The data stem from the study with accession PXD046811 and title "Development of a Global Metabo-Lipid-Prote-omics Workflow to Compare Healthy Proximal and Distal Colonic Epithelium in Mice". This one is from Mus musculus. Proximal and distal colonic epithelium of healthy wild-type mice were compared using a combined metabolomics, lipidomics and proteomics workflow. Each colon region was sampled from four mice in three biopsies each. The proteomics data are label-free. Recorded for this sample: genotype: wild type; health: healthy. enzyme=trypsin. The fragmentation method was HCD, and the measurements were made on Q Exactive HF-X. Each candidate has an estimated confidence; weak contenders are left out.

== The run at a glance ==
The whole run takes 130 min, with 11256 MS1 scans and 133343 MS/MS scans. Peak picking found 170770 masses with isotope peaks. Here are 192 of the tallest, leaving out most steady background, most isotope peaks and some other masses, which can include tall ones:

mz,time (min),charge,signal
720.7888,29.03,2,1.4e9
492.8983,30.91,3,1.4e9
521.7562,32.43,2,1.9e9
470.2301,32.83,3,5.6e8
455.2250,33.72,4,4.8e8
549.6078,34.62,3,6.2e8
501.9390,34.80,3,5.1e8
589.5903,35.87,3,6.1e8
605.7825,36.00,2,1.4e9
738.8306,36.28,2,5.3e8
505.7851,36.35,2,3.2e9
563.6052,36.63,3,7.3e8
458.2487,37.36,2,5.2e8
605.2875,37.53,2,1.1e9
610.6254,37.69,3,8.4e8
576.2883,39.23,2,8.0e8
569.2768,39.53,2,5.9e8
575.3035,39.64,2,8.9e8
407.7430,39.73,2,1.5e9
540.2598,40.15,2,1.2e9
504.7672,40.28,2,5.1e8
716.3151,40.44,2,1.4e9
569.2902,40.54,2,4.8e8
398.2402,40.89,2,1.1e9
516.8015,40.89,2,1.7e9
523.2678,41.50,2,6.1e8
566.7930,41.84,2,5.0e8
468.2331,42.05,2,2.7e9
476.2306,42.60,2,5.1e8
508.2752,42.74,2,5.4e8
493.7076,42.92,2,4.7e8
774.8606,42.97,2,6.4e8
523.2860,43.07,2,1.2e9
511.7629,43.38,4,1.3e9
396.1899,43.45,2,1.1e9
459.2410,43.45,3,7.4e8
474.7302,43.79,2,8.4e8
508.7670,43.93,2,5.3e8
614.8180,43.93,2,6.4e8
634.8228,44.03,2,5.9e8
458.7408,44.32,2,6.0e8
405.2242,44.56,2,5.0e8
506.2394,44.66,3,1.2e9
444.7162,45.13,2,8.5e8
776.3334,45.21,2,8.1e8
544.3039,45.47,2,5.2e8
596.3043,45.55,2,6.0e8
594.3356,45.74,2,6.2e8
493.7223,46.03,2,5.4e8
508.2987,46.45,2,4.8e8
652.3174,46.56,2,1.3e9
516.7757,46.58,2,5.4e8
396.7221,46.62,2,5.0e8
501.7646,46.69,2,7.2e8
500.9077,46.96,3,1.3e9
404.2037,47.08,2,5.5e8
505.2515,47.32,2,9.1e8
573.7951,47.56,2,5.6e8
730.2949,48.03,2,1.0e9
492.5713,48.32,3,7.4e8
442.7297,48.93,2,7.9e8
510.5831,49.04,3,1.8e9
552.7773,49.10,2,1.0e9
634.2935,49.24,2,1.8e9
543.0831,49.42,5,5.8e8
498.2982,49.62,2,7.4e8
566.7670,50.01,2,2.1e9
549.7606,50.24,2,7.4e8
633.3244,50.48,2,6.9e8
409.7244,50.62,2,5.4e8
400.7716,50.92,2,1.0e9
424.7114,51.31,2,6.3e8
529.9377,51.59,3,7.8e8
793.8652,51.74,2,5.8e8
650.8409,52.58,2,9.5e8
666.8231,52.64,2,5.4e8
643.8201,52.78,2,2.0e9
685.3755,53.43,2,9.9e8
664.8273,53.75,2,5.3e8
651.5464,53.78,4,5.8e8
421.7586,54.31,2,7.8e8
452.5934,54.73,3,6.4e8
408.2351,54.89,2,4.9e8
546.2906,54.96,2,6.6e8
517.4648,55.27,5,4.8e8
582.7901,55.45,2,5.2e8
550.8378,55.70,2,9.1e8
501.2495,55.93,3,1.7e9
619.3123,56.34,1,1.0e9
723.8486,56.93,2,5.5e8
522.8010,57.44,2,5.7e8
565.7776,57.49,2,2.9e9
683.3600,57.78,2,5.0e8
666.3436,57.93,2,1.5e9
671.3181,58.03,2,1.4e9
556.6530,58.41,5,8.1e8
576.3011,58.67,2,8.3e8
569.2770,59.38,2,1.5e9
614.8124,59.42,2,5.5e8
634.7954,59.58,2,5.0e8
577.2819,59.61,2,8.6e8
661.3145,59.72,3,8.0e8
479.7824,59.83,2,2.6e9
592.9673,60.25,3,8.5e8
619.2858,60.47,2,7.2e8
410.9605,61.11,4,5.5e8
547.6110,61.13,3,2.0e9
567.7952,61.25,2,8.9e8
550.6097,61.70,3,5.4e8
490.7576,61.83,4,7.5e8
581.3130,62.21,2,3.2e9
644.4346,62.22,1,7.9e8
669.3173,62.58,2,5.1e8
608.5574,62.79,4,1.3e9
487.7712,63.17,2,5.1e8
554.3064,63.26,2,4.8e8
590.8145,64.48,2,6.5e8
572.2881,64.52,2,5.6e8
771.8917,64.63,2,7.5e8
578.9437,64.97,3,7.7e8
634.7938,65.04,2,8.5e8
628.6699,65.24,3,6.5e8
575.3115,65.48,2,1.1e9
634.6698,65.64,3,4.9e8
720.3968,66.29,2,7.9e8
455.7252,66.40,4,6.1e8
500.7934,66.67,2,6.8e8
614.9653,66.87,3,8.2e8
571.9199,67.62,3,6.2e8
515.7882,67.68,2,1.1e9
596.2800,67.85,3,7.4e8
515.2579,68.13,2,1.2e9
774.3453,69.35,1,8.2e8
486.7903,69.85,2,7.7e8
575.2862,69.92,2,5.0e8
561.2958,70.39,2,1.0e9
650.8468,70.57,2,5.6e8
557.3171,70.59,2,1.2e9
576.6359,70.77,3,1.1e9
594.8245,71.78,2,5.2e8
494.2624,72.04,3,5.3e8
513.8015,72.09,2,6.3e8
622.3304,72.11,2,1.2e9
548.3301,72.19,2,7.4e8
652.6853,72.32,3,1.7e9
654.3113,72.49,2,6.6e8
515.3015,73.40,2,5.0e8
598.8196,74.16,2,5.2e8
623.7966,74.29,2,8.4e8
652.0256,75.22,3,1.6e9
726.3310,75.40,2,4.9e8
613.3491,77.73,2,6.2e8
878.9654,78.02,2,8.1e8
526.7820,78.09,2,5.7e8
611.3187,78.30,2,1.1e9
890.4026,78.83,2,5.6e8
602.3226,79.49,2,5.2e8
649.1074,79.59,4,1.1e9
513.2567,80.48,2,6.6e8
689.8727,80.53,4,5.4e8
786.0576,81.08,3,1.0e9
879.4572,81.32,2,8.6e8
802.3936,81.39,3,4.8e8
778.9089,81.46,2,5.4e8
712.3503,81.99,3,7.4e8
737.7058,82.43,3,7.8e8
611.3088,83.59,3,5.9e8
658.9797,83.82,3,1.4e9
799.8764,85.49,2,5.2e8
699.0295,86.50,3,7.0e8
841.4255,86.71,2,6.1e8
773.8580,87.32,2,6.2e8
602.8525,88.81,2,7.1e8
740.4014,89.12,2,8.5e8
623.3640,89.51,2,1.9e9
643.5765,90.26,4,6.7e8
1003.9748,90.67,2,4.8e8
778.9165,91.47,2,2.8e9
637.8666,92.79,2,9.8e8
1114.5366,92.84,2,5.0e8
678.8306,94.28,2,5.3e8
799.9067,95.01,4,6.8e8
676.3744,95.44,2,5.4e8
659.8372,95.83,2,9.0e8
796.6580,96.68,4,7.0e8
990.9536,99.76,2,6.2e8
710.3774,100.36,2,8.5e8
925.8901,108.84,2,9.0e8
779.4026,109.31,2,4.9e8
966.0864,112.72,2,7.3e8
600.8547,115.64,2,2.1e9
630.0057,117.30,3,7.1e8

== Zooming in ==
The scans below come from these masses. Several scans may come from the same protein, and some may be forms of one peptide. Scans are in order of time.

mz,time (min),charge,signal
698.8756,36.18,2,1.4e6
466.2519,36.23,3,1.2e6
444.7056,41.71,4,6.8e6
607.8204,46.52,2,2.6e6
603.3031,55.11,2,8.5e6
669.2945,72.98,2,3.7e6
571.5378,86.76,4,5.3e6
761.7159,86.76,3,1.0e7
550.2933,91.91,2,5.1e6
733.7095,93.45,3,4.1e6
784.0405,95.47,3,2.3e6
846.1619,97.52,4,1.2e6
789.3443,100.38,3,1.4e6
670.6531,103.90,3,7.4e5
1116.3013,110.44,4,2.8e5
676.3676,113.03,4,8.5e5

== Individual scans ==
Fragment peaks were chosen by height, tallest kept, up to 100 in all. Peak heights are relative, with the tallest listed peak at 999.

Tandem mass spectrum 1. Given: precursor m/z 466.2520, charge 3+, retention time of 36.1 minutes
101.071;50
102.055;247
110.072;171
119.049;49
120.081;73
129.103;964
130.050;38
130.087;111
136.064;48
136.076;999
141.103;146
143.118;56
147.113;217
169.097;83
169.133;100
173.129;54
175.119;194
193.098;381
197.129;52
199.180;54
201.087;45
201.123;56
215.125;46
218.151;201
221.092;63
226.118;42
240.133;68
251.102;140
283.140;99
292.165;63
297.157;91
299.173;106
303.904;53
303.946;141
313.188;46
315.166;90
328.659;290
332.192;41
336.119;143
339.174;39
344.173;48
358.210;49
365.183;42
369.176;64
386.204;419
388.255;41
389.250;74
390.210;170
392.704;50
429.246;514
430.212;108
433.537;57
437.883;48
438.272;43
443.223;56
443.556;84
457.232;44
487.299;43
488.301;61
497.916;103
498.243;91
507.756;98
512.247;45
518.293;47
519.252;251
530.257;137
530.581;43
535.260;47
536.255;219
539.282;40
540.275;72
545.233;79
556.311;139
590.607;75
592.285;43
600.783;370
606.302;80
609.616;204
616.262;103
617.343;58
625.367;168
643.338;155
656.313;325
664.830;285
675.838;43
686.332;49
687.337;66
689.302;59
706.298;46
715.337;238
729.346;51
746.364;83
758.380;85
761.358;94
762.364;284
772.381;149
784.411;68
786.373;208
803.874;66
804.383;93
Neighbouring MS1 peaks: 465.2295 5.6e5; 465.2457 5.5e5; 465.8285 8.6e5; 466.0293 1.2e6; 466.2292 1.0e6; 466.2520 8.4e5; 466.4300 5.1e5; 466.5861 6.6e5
Sequence: KGQESIEPVPGQK
ID confidence: very high
Source protein: Translation initiation factor eIF2B subunit gamma (Eif2b3, B1AUN2)
Labelled peaks:
- y1-H2O+, 129.103
- y4+, 429.246
- Imm-E, 102.055
- y1+, 147.113
- y6+, 625.367
- b6+, 643.338
- b7+, 772.381
- b5+, 530.257
- y1-NH3+, 130.087
- b3-NH3+, 297.157
- y3-NH3+, 315.166
- b2-NH3+, 169.097
- b4+, 443.223
- Imm-Q, 101.071
- y6++, 313.188
- y4++, 215.125
- b5-H2O+, 512.247
- y3+, 332.192

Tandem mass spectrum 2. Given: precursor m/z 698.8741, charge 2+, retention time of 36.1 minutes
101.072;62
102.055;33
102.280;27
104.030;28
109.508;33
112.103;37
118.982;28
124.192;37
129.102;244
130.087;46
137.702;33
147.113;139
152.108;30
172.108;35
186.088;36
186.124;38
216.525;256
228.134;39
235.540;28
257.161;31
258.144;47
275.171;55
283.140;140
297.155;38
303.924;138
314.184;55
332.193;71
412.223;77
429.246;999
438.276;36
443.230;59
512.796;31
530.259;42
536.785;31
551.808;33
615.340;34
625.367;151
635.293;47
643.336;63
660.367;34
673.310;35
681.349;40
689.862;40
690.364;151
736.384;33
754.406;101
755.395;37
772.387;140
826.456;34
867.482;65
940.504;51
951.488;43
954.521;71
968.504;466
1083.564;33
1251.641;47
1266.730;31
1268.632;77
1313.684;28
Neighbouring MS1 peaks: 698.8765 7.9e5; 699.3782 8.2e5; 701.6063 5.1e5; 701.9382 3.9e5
The same neutral mass as scan 1, at another charge and at about the same time. The peaks in common include that scan's b4+, b5+, b6+, b7+, y1+, y3+, y4+ and y6+.
Sequence: KGQESIEPVPGQK
ID confidence: very high
Source protein: Translation initiation factor eIF2B subunit gamma (Eif2b3, B1AUN2)
Labelled peaks:
- y4+, 429.246
- b9+, 968.504
- y1-H2O+, 129.102
- p-NH3++, 690.364
- y6+, 625.367
- internal-PGQ, 283.140
- b7+, 772.387
- y1+, 147.113
- y7+, 754.406
- y4-NH3+, 412.223
- y12+, 1268.632
- y3+, 332.193
- y9+, 954.521
- y8+, 867.482
- b6+, 643.336
- Imm-Q, 101.072
- b4+, 443.230
- y2+, 275.171
- b3+, 314.184
- a9+, 940.504
- y2-NH3+, 258.144
- y12-NH3+, 1251.641
- y1-NH3+, 130.087
- b9-NH3+, 951.488
- b5+, 530.259
- p-H2O++, 689.862
- b2+, 186.124
- b3-NH3+, 297.155
- internal-GQ, 186.088
- Imm-E, 102.055
- y7-H2O+, 736.384
- y10+, 1083.564
- y2-H2O+, 257.161

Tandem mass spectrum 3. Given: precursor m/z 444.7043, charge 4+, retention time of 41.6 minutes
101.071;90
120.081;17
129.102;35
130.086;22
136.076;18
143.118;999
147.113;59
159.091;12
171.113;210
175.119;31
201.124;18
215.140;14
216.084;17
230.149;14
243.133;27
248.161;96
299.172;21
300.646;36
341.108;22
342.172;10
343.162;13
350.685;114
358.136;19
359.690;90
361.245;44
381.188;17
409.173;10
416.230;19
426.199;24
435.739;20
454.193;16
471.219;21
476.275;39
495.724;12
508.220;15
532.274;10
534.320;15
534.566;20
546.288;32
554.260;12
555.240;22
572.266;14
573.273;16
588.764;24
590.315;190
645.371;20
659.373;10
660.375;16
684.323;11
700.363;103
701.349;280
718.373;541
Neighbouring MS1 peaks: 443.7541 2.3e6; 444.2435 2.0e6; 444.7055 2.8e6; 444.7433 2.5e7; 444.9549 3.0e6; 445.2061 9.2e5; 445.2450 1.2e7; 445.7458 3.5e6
Sequence: unknown

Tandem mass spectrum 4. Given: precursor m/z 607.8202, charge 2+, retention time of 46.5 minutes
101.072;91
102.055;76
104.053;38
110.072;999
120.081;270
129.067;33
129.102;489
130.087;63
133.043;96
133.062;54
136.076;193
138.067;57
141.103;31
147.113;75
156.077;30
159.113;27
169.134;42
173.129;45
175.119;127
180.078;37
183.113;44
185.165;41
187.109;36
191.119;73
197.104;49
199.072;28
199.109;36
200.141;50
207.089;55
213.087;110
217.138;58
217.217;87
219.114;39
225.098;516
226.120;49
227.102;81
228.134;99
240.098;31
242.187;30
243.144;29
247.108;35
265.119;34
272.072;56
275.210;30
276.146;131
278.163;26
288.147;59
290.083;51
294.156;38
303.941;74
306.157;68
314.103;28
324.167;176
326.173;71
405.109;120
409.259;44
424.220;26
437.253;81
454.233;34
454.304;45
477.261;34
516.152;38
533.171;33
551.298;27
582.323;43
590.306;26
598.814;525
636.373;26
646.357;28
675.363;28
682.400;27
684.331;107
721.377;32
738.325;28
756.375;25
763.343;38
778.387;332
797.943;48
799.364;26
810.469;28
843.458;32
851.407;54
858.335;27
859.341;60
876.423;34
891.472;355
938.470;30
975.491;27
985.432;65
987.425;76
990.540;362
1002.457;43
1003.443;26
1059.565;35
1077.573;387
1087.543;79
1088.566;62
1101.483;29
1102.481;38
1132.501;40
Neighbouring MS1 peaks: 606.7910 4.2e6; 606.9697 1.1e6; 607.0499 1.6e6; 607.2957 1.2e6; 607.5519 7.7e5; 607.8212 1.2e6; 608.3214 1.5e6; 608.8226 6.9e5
Sequence: HSVIGSSC[Carbamidomethyl]VIR
ID confidence: very high
Source protein: Translation initiation factor eIF2B subunit gamma (Eif2b3, B1AUN2)
Labelled peaks:
- Imm-H, 110.072
- p-H2O++, 598.814
- b2+, 225.098
- y10+, 1077.573
- y9+, 990.540
- y8+, 891.472
- y7+, 778.387
- b3+, 324.167
- y1+, 175.119
- Imm-C(cam), 133.043
- b4+, 437.253
- b3-H2O+, 306.157
- b2-H2O+, 207.089
- a2+, 197.104
- a4+, 409.259
- internal-SV, 187.109
- y10-H2O+, 1059.565
- internal-SV-CO, 159.113

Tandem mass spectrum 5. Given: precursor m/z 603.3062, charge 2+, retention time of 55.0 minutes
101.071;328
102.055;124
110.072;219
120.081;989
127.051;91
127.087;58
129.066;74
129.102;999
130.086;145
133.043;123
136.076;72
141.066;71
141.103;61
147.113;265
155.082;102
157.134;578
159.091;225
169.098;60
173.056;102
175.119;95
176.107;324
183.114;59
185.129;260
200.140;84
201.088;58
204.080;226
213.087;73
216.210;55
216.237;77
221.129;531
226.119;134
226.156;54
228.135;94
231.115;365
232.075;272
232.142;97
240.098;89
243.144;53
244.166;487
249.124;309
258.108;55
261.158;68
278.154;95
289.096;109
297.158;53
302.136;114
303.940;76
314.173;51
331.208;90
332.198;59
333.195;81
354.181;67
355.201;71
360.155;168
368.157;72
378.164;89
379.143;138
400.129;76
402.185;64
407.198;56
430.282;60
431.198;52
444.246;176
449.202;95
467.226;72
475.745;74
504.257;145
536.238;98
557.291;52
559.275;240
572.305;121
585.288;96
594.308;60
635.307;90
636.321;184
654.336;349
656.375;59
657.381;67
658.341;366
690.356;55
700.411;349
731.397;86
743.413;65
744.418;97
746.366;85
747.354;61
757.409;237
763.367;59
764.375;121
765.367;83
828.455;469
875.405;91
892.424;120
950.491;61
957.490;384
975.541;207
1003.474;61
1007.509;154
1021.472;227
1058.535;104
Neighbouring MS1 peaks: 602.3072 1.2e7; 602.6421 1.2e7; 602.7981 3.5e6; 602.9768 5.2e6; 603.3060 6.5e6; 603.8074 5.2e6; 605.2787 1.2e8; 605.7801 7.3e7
Sequence: FTEAVVDAEPK
ID confidence: very high
Source protein: ABI family member 3 binding protein (Abi3bp, A0A338P6S8)
Labelled peaks:
- y1-H2O+, 129.102
- Imm-F, 120.081
- a2+, 221.129
- y2+, 244.166
- y8+, 828.455
- y9+, 957.490
- y6+, 658.341
- b2-H2O+, 231.115
- b2+, 249.124
- y1+, 147.113
- y5+, 559.275
- y7+, 757.409
- y4+, 444.246
- b3-H2O+, 360.155
- y1-NH3+, 130.086
- Imm-E, 102.055
- internal-TEA, 302.136
- y10+, 1058.535
- b4+, 449.202
- b3+, 378.164
- y3-H2O+, 355.201
- p-H2O++, 594.308
- y2-H2O+, 226.156
Likely also present: ALEQQVEEMK/2 at m/z 602.80, with b2+ 185.129, y2+ 278.154, b3+ 314.173, y3+ 407.198, y4+ 536.238, y5+ 635.307, y6+ 763.367

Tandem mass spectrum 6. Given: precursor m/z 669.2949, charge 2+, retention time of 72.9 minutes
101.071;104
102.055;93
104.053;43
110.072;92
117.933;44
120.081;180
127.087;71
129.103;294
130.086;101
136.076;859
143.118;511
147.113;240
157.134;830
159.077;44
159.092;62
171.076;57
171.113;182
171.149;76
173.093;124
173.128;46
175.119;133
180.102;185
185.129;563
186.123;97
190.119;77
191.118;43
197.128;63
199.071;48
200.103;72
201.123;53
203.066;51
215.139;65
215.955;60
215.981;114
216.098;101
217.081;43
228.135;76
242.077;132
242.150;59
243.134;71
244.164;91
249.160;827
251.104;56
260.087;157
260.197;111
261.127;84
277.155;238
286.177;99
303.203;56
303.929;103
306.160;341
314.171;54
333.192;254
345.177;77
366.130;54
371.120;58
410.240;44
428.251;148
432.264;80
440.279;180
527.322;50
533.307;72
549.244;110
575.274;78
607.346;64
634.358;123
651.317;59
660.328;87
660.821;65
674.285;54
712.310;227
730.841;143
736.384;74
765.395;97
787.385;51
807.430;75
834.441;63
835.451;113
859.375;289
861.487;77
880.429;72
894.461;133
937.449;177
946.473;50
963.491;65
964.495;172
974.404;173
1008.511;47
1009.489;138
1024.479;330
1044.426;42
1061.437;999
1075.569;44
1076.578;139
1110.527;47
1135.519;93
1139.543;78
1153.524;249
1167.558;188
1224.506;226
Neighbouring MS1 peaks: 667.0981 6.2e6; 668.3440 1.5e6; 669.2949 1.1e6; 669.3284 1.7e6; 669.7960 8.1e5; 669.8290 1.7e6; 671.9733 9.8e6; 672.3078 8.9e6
Sequence: IYSDFYQDMR
ID confidence: very high
Source protein: CAR-like soluble protein (Gm1123, Q1RME4)
Labelled peaks:
- y8+, 1061.437
- Imm-Y, 136.076
- a2+, 249.160
- y2+, 306.160
- y6+, 859.375
- b2+, 277.155
- y5+, 712.310
- y9+, 1224.506
- Imm-F, 120.081
- y7+, 974.404
- y1+, 175.119
- y4+, 549.244
- Imm-Q, 101.071
- internal-YSD, 366.130
- Imm-M, 104.053

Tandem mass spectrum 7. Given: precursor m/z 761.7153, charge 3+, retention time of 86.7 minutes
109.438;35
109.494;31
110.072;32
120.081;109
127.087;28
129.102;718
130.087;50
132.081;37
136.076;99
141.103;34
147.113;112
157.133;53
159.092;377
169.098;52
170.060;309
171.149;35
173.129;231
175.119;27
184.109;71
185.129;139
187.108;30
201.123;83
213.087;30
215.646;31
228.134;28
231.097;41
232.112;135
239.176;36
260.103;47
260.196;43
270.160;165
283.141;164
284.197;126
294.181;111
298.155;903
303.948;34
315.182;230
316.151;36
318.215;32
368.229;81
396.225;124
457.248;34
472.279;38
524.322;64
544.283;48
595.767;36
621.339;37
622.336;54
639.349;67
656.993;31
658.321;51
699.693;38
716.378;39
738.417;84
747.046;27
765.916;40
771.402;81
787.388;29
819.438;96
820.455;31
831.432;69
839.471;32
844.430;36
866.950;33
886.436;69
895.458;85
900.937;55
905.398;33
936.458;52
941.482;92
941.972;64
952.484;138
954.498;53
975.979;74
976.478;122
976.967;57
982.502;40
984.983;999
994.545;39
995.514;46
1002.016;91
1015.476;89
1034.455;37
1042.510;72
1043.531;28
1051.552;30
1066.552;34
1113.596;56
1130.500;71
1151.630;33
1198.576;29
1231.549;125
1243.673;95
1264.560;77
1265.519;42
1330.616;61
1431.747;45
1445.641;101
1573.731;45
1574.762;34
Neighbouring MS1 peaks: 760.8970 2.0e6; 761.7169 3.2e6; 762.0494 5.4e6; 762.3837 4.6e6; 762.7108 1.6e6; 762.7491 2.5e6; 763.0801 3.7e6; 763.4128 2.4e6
Sequence: WKPANLKDVTDEDLNSYFK
ID confidence: very high
Source protein: 3-hydroxyisobutyryl-CoA hydrolase, mitochondrial (Hibch, Q8QZS1)
Labelled peaks:
- y17++, 984.983
- b2-NH3+, 298.155
- y1-H2O+, 129.102
- Imm-W, 159.092
- internal-VT-CO, 173.129
- b2+, 315.182
- internal-PAN, 283.141
- y10+, 1231.549
- internal-PANL, 396.225
- y17-NH3++, 976.478
- y1+, 147.113
- y2+, 294.181
- Imm-F, 120.081
- y12+, 1445.641
- Imm-Y, 136.076
- y8+, 1015.476
- internal-VT, 201.123
- y6+, 771.402
- y17-H2O++, 975.979
- y9+, 1130.500
- y7+, 886.436
- internal-PANLKD, 639.349
- internal-PANLK, 524.322
- y11+, 1330.616
- y15++, 900.937
- y16++, 936.458
- internal-PA, 169.098
- y5+, 658.321
- y1-NH3+, 130.087
- y4+, 544.283
- y13+, 1573.731
- y18+++, 699.693
- internal-DVT, 316.151
- internal-PA-CO, 141.103
- y3+, 457.248
- y17+++, 656.993
- internal-NL, 228.134

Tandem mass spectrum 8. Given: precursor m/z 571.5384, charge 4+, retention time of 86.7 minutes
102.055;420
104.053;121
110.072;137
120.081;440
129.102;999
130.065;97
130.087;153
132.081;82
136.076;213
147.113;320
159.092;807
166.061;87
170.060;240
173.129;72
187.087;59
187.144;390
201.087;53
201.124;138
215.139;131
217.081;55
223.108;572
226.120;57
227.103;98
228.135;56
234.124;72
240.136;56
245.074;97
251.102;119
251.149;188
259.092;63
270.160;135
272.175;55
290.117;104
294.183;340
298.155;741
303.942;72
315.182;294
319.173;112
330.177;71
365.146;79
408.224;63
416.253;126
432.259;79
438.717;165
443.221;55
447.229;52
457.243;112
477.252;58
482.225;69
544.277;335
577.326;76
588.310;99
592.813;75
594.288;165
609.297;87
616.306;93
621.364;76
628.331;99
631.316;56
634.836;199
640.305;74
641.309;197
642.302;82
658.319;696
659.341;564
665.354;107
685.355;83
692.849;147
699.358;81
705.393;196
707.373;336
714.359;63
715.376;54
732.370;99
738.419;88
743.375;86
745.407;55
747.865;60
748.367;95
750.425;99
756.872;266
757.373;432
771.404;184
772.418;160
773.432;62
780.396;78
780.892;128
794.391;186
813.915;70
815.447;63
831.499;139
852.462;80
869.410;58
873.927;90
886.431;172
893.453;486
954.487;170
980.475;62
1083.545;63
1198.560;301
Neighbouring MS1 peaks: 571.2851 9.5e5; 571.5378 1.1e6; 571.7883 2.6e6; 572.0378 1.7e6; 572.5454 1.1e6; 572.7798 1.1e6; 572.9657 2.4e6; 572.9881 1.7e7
The same neutral mass as scan 7, in a different charge state and at about the same time. Shared peaks include scan 7's b2+, y1+, y2+, y3+, y4+, y5+, y6+ and y7+.
Sequence: WKPANLKDVTDEDLNSYFK
ID confidence: very high
Source protein: 3-hydroxyisobutyryl-CoA hydrolase, mitochondrial (Hibch, Q8QZS1)
Labelled peaks:
- y1-H2O+, 129.102
- Imm-W, 159.092
- b2-NH3+, 298.155
- y5+, 658.319
- Imm-F, 120.081
- b13++ isotope, 757.373
- Imm-E, 102.055
- y2+, 294.183
- y4+, 544.277
- y1+, 147.113
- b2+, 315.182
- b13++, 756.872
- Imm-Y, 136.076
- b11++, 634.836
- y6+, 771.404
- y7+, 886.431
- y1-NH3+, 130.087
- y3+, 457.243
- b13-H2O++ isotope, 748.367
- b12++, 699.358
- internal-NSY, 365.146
- b10++, 577.326
- y5-H2O+, 640.305
- b13-H2O++, 747.865
- y7-NH3+, 869.410
Likely also present: IHPEPGTWEEFLEK/3 at m/z 571.28, with b2+ 251.149, b6+ 631.316, y5+ 665.354, b7+ 732.370, y6+ 794.391, y7+ 980.475

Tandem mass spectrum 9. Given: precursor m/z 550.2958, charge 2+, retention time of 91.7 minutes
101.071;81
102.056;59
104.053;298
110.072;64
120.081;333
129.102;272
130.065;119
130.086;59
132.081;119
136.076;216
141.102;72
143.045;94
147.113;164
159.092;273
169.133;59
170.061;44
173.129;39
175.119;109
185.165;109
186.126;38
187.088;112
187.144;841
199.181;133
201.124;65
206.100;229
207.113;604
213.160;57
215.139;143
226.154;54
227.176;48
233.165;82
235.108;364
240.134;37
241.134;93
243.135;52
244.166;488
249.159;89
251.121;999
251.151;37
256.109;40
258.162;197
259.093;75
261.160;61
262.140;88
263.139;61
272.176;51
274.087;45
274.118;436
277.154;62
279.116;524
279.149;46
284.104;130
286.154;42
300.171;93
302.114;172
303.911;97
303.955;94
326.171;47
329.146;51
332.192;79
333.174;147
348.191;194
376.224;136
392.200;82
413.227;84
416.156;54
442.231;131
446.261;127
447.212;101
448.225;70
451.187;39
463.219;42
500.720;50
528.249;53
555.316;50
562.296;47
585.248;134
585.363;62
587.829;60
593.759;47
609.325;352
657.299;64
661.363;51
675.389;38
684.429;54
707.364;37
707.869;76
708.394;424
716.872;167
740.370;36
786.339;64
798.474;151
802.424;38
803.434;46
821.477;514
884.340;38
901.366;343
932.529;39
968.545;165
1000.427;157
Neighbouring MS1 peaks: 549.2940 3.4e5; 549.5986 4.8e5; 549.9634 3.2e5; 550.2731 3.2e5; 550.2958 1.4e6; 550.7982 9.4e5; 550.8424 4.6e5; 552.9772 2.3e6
Sequence: MFIVYLADK
ID confidence: very high
Source protein: CAR-like soluble protein (Gm1123, Q1RME4)
Labelled peaks:
- a2+, 251.121
- b2+, 279.116
- y7+, 821.477
- y6+, 708.394
- y5+, 609.325
- Imm-F, 120.081
- Imm-M, 104.053
- y1-H2O+, 129.102
- Imm-Y, 136.076
- internal-YLA, 348.191
- y8+, 968.545
- y1+, 147.113
- y3+, 333.174
- internal-IVY, 376.224
- y4+, 446.261
- y2+, 262.140
- b3+, 392.200
- y1-NH3+, 130.086
- internal-YLAD, 463.219

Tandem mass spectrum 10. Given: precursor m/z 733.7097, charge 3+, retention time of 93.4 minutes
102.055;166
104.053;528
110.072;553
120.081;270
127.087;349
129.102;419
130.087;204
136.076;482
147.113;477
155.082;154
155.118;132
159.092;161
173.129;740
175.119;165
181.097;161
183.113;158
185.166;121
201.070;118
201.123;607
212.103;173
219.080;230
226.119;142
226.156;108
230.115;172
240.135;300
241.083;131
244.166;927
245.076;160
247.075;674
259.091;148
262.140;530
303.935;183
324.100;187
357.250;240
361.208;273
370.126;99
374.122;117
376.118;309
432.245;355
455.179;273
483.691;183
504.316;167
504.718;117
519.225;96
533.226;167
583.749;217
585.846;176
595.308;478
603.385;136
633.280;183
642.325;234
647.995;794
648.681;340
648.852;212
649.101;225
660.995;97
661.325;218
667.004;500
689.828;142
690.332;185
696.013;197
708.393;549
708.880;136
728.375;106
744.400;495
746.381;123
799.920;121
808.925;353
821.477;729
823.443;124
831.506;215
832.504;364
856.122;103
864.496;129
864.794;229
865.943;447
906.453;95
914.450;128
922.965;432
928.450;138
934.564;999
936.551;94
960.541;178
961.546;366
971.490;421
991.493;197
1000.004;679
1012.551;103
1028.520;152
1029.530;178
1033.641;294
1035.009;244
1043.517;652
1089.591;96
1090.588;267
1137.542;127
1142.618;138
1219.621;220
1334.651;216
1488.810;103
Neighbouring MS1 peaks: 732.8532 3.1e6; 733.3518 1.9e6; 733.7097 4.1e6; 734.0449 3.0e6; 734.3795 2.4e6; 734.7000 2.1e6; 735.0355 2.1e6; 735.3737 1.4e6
Sequence: LSGPNNEAMDHVIILYAVDK
ID confidence: very high
Source protein: CAR-like soluble protein (Gm1123, Q1RME4)
Labelled peaks:
- y8+, 934.564
- y17+++, 647.995
- a2+, 173.129
- y7+, 821.477
- y18++, 1000.004
- internal-MD, 247.075
- y19++, 1043.517
- b2+, 201.123
- Imm-H, 110.072
- y6+, 708.393
- y2+, 262.140
- Imm-M, 104.053
- y18+++, 667.004
- y13++, 744.400
- Imm-Y, 136.076
- y5+, 595.308
- y1+, 147.113
- y15++, 865.943
- y16++, 922.965
- y17++, 971.490
- y1-H2O+, 129.102
- y4+, 432.245
- y14++, 808.925
- internal-GP-CO, 127.087
- b3-H2O+, 240.135
- y3+, 361.208
- y19-NH3++, 1035.009
- internal-MD-CO, 219.080
- b11++, 583.749
- y1-NH3+, 130.087
- y19+++, 696.013
- y18-NH3++, 991.493
- b13++ isotope, 690.332
- b12++, 633.280
- y10++, 585.846
- internal-PN, 212.103
- Imm-E, 102.055
- b2-H2O+, 183.113
- internal-GP, 155.082
- b13++, 689.828
- y12++, 708.880
- y16-NH3++, 914.450
- y14-H2O++, 799.920

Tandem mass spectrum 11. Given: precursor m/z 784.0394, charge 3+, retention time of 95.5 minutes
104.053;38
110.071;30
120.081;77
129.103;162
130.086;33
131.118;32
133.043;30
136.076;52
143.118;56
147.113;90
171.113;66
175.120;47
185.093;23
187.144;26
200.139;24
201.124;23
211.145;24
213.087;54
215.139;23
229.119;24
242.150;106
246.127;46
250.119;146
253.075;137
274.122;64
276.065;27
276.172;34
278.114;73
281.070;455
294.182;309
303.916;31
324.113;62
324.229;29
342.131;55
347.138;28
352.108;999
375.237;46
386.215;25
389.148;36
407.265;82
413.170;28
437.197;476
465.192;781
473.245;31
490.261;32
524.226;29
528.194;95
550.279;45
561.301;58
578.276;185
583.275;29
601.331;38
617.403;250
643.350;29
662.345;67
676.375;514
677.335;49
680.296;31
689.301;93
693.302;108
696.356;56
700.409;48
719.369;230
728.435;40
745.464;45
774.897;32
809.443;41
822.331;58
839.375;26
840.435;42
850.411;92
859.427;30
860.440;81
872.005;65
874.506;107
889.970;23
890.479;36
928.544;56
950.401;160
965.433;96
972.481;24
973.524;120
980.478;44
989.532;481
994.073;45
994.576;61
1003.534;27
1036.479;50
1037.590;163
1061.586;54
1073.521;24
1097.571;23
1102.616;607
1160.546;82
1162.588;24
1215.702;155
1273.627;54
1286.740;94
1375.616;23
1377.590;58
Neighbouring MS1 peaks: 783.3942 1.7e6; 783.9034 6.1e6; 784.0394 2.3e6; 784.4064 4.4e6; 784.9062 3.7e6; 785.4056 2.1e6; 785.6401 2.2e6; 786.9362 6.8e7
Sequence: MKLDIVC[Carbamidomethyl]IPDEADMGTADSLR
ID confidence: high
Source protein: Translation initiation factor eIF2B subunit gamma (Eif2b3, B1AUN2)
Labelled peaks:
- y7+, 719.369
- b8+, 973.524
- y9+, 965.433
- y13++, 689.301
- y8+, 850.411
- b7+, 860.440
- y6+, 662.345
- y13+, 1377.590
- y5+, 561.301
- y10+, 1036.479
- b6+, 700.409
- y1+, 175.120
- y3+, 375.237
- Imm-M, 104.053
- b5+, 601.331
- y4+, 490.261
- y13-H2O++, 680.296
- Imm-C(cam), 133.043

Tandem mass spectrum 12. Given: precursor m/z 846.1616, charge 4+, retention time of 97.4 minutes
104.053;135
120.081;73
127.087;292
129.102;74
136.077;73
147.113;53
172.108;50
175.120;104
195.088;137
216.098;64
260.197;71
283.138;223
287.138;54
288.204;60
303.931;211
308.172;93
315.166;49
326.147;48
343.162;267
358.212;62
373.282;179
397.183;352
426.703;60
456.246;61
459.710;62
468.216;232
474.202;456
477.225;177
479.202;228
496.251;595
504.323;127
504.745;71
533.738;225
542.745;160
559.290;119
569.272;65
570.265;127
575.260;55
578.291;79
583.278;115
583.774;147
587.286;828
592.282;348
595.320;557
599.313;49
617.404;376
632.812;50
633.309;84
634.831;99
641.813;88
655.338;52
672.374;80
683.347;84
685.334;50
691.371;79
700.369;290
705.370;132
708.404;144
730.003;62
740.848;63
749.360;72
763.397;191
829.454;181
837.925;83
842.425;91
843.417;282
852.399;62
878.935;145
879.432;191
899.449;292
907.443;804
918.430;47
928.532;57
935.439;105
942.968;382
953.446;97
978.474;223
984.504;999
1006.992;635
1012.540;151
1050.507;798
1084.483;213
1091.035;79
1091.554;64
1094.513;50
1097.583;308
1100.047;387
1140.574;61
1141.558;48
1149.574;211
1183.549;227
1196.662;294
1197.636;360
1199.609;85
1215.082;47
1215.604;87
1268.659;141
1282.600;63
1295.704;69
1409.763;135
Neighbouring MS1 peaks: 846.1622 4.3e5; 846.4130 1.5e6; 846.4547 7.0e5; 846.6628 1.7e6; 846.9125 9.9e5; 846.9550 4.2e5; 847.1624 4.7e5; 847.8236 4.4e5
Sequence: GHISAGSNQTMVVSGAAGAC[Carbamidomethyl]GSLAGQIGHLLGC[Carbamidomethyl]SR
ID confidence: very high
Source protein: Prostaglandin reductase 2 (Ptgr2, Q8VDQ1)
Labelled peaks:
- y18++, 907.443
- y22++, 1050.507
- y21++, 1006.992
- y23++, 1100.047
- y19++, 942.968
- y5+, 592.282
- y8+, 899.449
- y16++, 843.417
- b10-H2O++, 468.216
- y4+, 479.202
- b12+, 1183.549
- b11-H2O++, 533.738
- y20++, 978.474
- b11+, 1084.483
- y24++, 1149.574
- y17++ isotope, 879.432
- y15++, 763.397
- b10++, 477.225
- b11++, 542.745
- y9+, 1012.540
- b12-NH3++, 583.774
- y17++, 878.935
- y12+, 1268.659
- b2+, 195.088
- Imm-M, 104.053
- y6+, 705.370
- b12-H2O++, 583.278
- b10-H2O+, 935.439
- y1+, 175.120
- y12++, 634.831
- b10+, 953.446
- b3+, 308.172
- y7+, 842.425
- b13++, 641.813
- b13-NH3++, 633.309
- y13++, 691.371
- y23-H2O++, 1091.035
- b16++, 749.360
- internal-SAG, 216.098
- b16-NH3++, 740.848
- b13+, 1282.600
- b9+, 852.399
- y10+, 1140.574
- b9++, 426.703
- y5-NH3+, 575.260
- internal-SGAA, 287.138
- b14++, 685.334
- b13-H2O++, 632.812
- y11++, 599.313
- internal-VSGA, 315.166
- y25++, 1215.082

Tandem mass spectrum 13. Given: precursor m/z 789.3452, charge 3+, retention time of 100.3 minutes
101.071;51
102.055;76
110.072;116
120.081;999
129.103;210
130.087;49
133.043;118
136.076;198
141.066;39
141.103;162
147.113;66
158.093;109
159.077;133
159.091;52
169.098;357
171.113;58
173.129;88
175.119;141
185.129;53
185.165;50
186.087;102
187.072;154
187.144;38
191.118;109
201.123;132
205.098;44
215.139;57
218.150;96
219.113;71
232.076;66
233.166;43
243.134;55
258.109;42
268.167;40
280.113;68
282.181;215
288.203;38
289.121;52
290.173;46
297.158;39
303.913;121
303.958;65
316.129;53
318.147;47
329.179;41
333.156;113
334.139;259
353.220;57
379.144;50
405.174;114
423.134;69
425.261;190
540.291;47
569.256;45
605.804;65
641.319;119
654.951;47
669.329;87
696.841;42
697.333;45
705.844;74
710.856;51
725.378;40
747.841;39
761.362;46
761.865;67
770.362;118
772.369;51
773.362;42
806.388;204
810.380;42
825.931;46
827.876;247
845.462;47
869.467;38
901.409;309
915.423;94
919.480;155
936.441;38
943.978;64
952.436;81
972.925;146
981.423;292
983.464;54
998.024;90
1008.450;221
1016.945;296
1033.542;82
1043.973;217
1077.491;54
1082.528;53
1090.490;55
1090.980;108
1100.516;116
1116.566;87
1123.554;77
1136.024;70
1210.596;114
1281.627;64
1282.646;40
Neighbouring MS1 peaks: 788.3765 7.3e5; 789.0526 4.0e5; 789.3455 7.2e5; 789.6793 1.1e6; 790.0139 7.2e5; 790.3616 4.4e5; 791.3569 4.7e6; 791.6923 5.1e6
Sequence: none found

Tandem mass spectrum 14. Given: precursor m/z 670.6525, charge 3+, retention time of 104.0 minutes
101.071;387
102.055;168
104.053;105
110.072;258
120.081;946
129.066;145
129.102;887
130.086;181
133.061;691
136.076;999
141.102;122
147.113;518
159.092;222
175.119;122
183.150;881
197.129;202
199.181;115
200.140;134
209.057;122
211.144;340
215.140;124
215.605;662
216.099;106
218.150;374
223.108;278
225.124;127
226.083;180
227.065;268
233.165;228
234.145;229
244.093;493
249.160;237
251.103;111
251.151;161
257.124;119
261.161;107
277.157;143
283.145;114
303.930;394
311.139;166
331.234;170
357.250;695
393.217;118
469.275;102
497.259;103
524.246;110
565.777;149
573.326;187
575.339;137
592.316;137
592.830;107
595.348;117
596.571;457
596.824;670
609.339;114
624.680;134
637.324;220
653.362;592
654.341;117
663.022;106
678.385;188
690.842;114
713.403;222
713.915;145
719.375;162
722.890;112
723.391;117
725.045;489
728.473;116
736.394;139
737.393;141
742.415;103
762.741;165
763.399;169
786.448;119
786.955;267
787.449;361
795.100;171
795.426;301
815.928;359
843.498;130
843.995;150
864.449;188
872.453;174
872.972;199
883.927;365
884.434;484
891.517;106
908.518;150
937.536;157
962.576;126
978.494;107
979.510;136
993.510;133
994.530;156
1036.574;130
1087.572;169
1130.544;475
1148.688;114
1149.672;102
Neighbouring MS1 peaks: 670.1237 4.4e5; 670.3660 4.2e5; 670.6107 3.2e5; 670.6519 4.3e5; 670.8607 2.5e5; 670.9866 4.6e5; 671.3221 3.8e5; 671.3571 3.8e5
Sequence: DQGETVHLPC[Carbamidomethyl]MFTFISK
ID confidence: high
Source protein: CAR-like soluble protein (Gm1123, Q1RME4)
Labelled peaks:
- Imm-F, 120.081
- y1-H2O+, 129.102
- y1+, 147.113
- b2+, 244.093
- y15++ isotope, 884.434
- y9+, 1130.544
- Imm-Q, 101.071
- y15++, 883.927
- b2-NH3+, 227.065
- Imm-H, 110.072
- y2+, 234.145
- y1-NH3+, 130.086
- b2-H2O+, 226.083
- Imm-E, 102.055
- y9++, 565.777
- y5+, 595.348
- y11++, 690.842
- a2+, 216.099
- Imm-M, 104.053
- y6+, 742.415

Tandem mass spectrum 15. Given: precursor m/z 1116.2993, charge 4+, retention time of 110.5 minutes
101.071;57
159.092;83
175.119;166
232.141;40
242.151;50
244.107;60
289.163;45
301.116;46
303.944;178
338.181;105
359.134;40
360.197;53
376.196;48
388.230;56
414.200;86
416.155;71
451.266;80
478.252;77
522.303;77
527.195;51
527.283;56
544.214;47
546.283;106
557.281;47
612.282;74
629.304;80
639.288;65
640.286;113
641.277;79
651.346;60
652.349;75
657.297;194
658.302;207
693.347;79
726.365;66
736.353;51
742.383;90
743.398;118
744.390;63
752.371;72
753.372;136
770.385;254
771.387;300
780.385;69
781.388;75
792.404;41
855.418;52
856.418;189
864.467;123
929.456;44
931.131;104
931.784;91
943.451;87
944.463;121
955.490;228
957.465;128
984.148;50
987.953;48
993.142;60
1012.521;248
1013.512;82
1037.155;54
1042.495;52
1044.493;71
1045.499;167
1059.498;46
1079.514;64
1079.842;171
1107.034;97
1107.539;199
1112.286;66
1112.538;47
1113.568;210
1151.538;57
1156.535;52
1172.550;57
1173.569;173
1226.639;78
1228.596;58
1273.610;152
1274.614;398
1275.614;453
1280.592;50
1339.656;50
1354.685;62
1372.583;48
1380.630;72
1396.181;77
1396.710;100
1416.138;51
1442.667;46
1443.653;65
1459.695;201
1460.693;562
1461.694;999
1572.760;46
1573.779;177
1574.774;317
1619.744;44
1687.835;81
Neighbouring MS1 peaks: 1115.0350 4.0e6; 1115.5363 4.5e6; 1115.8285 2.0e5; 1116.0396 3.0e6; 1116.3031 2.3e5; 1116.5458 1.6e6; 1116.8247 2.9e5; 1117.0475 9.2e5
Sequence: ARGETVHLPC[Carbamidomethyl]TFTLSPEDHGPLFIDWMQLTGPQNEVVNR
ID confidence: high
Source protein: CAR-like soluble protein (Gm1123, Q1RME4)
Labelled peaks:
- y22-H2O++, 1274.614
- y9+, 1012.521
- y8+, 955.490
- y10+, 1113.568
- b28+++ isotope, 1079.842
- y1+, 175.119
- b23-NH3++, 1273.610
- b8+, 864.467
- b25+++, 931.131
- Imm-W, 159.092
- y11+, 1226.639
- y8++, 478.252
- b25++, 1396.181
- b28+++, 1079.514
- b26+++, 993.142
- Imm-Q, 101.071
- y3+, 388.230
- y23-NH3++, 1339.656
- b7++, 376.196
- y10++, 557.281
- y2+, 289.163
- b14++, 792.404
Likely also present: GWGDQLIWTQTYEEALYR/2 at m/z 1115.03, with b2+ 244.107, y2+ 338.181, b4+ 416.155, y3+ 451.266, y4+ 522.303, b5+ 544.214, y5+ 651.346, b6+ 657.297, b7+ 770.385, y6+ 780.385, y7+ 943.451, y8+ 1044.493, y11+ 1459.695, y12+ 1572.760

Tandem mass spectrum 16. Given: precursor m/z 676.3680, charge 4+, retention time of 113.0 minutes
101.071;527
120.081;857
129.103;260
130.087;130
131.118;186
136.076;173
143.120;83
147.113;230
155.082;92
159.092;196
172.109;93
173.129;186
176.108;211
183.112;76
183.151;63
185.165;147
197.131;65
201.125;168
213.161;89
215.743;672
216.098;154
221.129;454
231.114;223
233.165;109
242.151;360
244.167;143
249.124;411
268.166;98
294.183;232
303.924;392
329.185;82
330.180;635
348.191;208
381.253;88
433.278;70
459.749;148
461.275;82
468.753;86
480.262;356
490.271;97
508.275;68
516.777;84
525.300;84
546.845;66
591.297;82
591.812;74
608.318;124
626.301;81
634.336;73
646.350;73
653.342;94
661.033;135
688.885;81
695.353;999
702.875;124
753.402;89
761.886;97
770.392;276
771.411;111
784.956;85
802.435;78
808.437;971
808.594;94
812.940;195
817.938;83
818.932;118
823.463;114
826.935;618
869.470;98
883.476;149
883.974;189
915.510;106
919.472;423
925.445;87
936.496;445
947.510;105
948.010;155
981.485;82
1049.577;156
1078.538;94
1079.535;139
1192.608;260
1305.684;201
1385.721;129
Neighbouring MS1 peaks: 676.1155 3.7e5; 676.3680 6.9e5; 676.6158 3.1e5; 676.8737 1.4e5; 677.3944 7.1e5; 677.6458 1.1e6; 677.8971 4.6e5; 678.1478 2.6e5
Sequence: FTVLNYKDKFEPGILQLSQWFK selected as M+1
ID confidence: very high
Source protein: Prostaglandin reductase 2 (Ptgr2, Q8VDQ1)
Labelled peaks:
- y5+, 695.353
- y6+, 808.437
- Imm-F, 120.081
- b3-H2O+, 330.180
- b14++, 826.935
- Imm-Q, 101.071
- a2+, 221.129
- y7+, 936.496
- y7-NH3+, 919.472
- b2+, 249.124
- internal-LQ, 242.151
- y3+, 480.262
- b13++, 770.392
- y1-H2O+, 129.103
- y2+, 294.183
- y1+, 147.113
- b2-H2O+, 231.114
- b3+, 348.191
- Imm-W, 159.092
- b15++ isotope, 883.974
- internal-TV-CO, 173.129
- Imm-Y, 136.076
- internal-TV, 201.125
- y8+, 1049.577
- b16++ isotope, 948.010
- internal-SQ, 216.098
- b15++, 883.476
- y7-H2O++, 459.749
- internal-VL-CO, 185.165
- y1-NH3+, 130.087
- b11+, 1385.721
- y4+, 608.318
- b16++, 947.510
- internal-PGI, 268.166
- b13-NH3++, 761.886
- internal-VLNY, 490.271
- internal-PG, 155.082
- internal-VL, 213.161
- internal-PGIL, 381.253
- y7++, 468.753
- y8++, 525.300
- y8-NH3++, 516.777
- b14-H2O++, 817.938
- internal-QLS, 329.185
- y4-NH3+, 591.297
- b4+, 461.275
- internal-TV-H2O, 183.112
- a4+, 433.278

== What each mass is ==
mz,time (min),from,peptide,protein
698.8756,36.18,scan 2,KGQESIEPVPGQK,Eif2b3
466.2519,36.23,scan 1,KGQESIEPVPGQK,Eif2b3
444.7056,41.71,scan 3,unlabelled,-
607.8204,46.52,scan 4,HSVIGSSC[Carbamidomethyl]VIR,Eif2b3
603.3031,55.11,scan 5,FTEAVVDAEPK,Abi3bp
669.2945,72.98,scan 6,IYSDFYQDMR,CAR-like soluble protein (Q1RME4)
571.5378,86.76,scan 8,WKPANLKDVTDEDLNSYFK,Hibch
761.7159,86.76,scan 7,WKPANLKDVTDEDLNSYFK,Hibch
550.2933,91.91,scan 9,MFIVYLADK,CAR-like soluble protein (Q1RME4)
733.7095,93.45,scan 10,LSGPNNEAMDHVIILYAVDK,CAR-like soluble protein (Q1RME4)
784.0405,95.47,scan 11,MKLDIVC[Carbamidomethyl]IPDEADMGTADSLR,Eif2b3
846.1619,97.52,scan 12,GHISAGSNQTMVVSGAAGAC[Carbamidomethyl]GSLAGQIGHLLGC[Carbamidomethyl]SR,Ptgr2
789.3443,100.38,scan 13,unlabelled,-
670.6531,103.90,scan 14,DQGETVHLPC[Carbamidomethyl]MFTFISK,CAR-like soluble protein (Q1RME4)
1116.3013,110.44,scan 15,ARGETVHLPC[Carbamidomethyl]TFTLSPEDHGPLFIDWMQLTGPQNEVVNR,CAR-like soluble protein (Q1RME4)
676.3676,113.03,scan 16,FTVLNYKDKFEPGILQLSQWFK selected as M+1,Ptgr2

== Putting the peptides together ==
- Scans 1, 2, 4 and 11: 3 peptides of Translation initiation factor eIF2B subunit gamma (Eif2b3, B1AUN2). These scans cover residues 71-91, 134-146 and 372-382 of its 452 residues.
- Scans 6, 9, 10, 14 and 15: 5 peptides of CAR-like soluble protein (Gm1123, Q1RME4). These scans cover residues 60-89, 157-173 and 282-329 of its 390 residues.
- Scans 12 and 16: 2 peptides of Prostaglandin reductase 2 (Ptgr2, Q8VDQ1). These scans cover residues 148-182 and 287-308 of its 351 residues.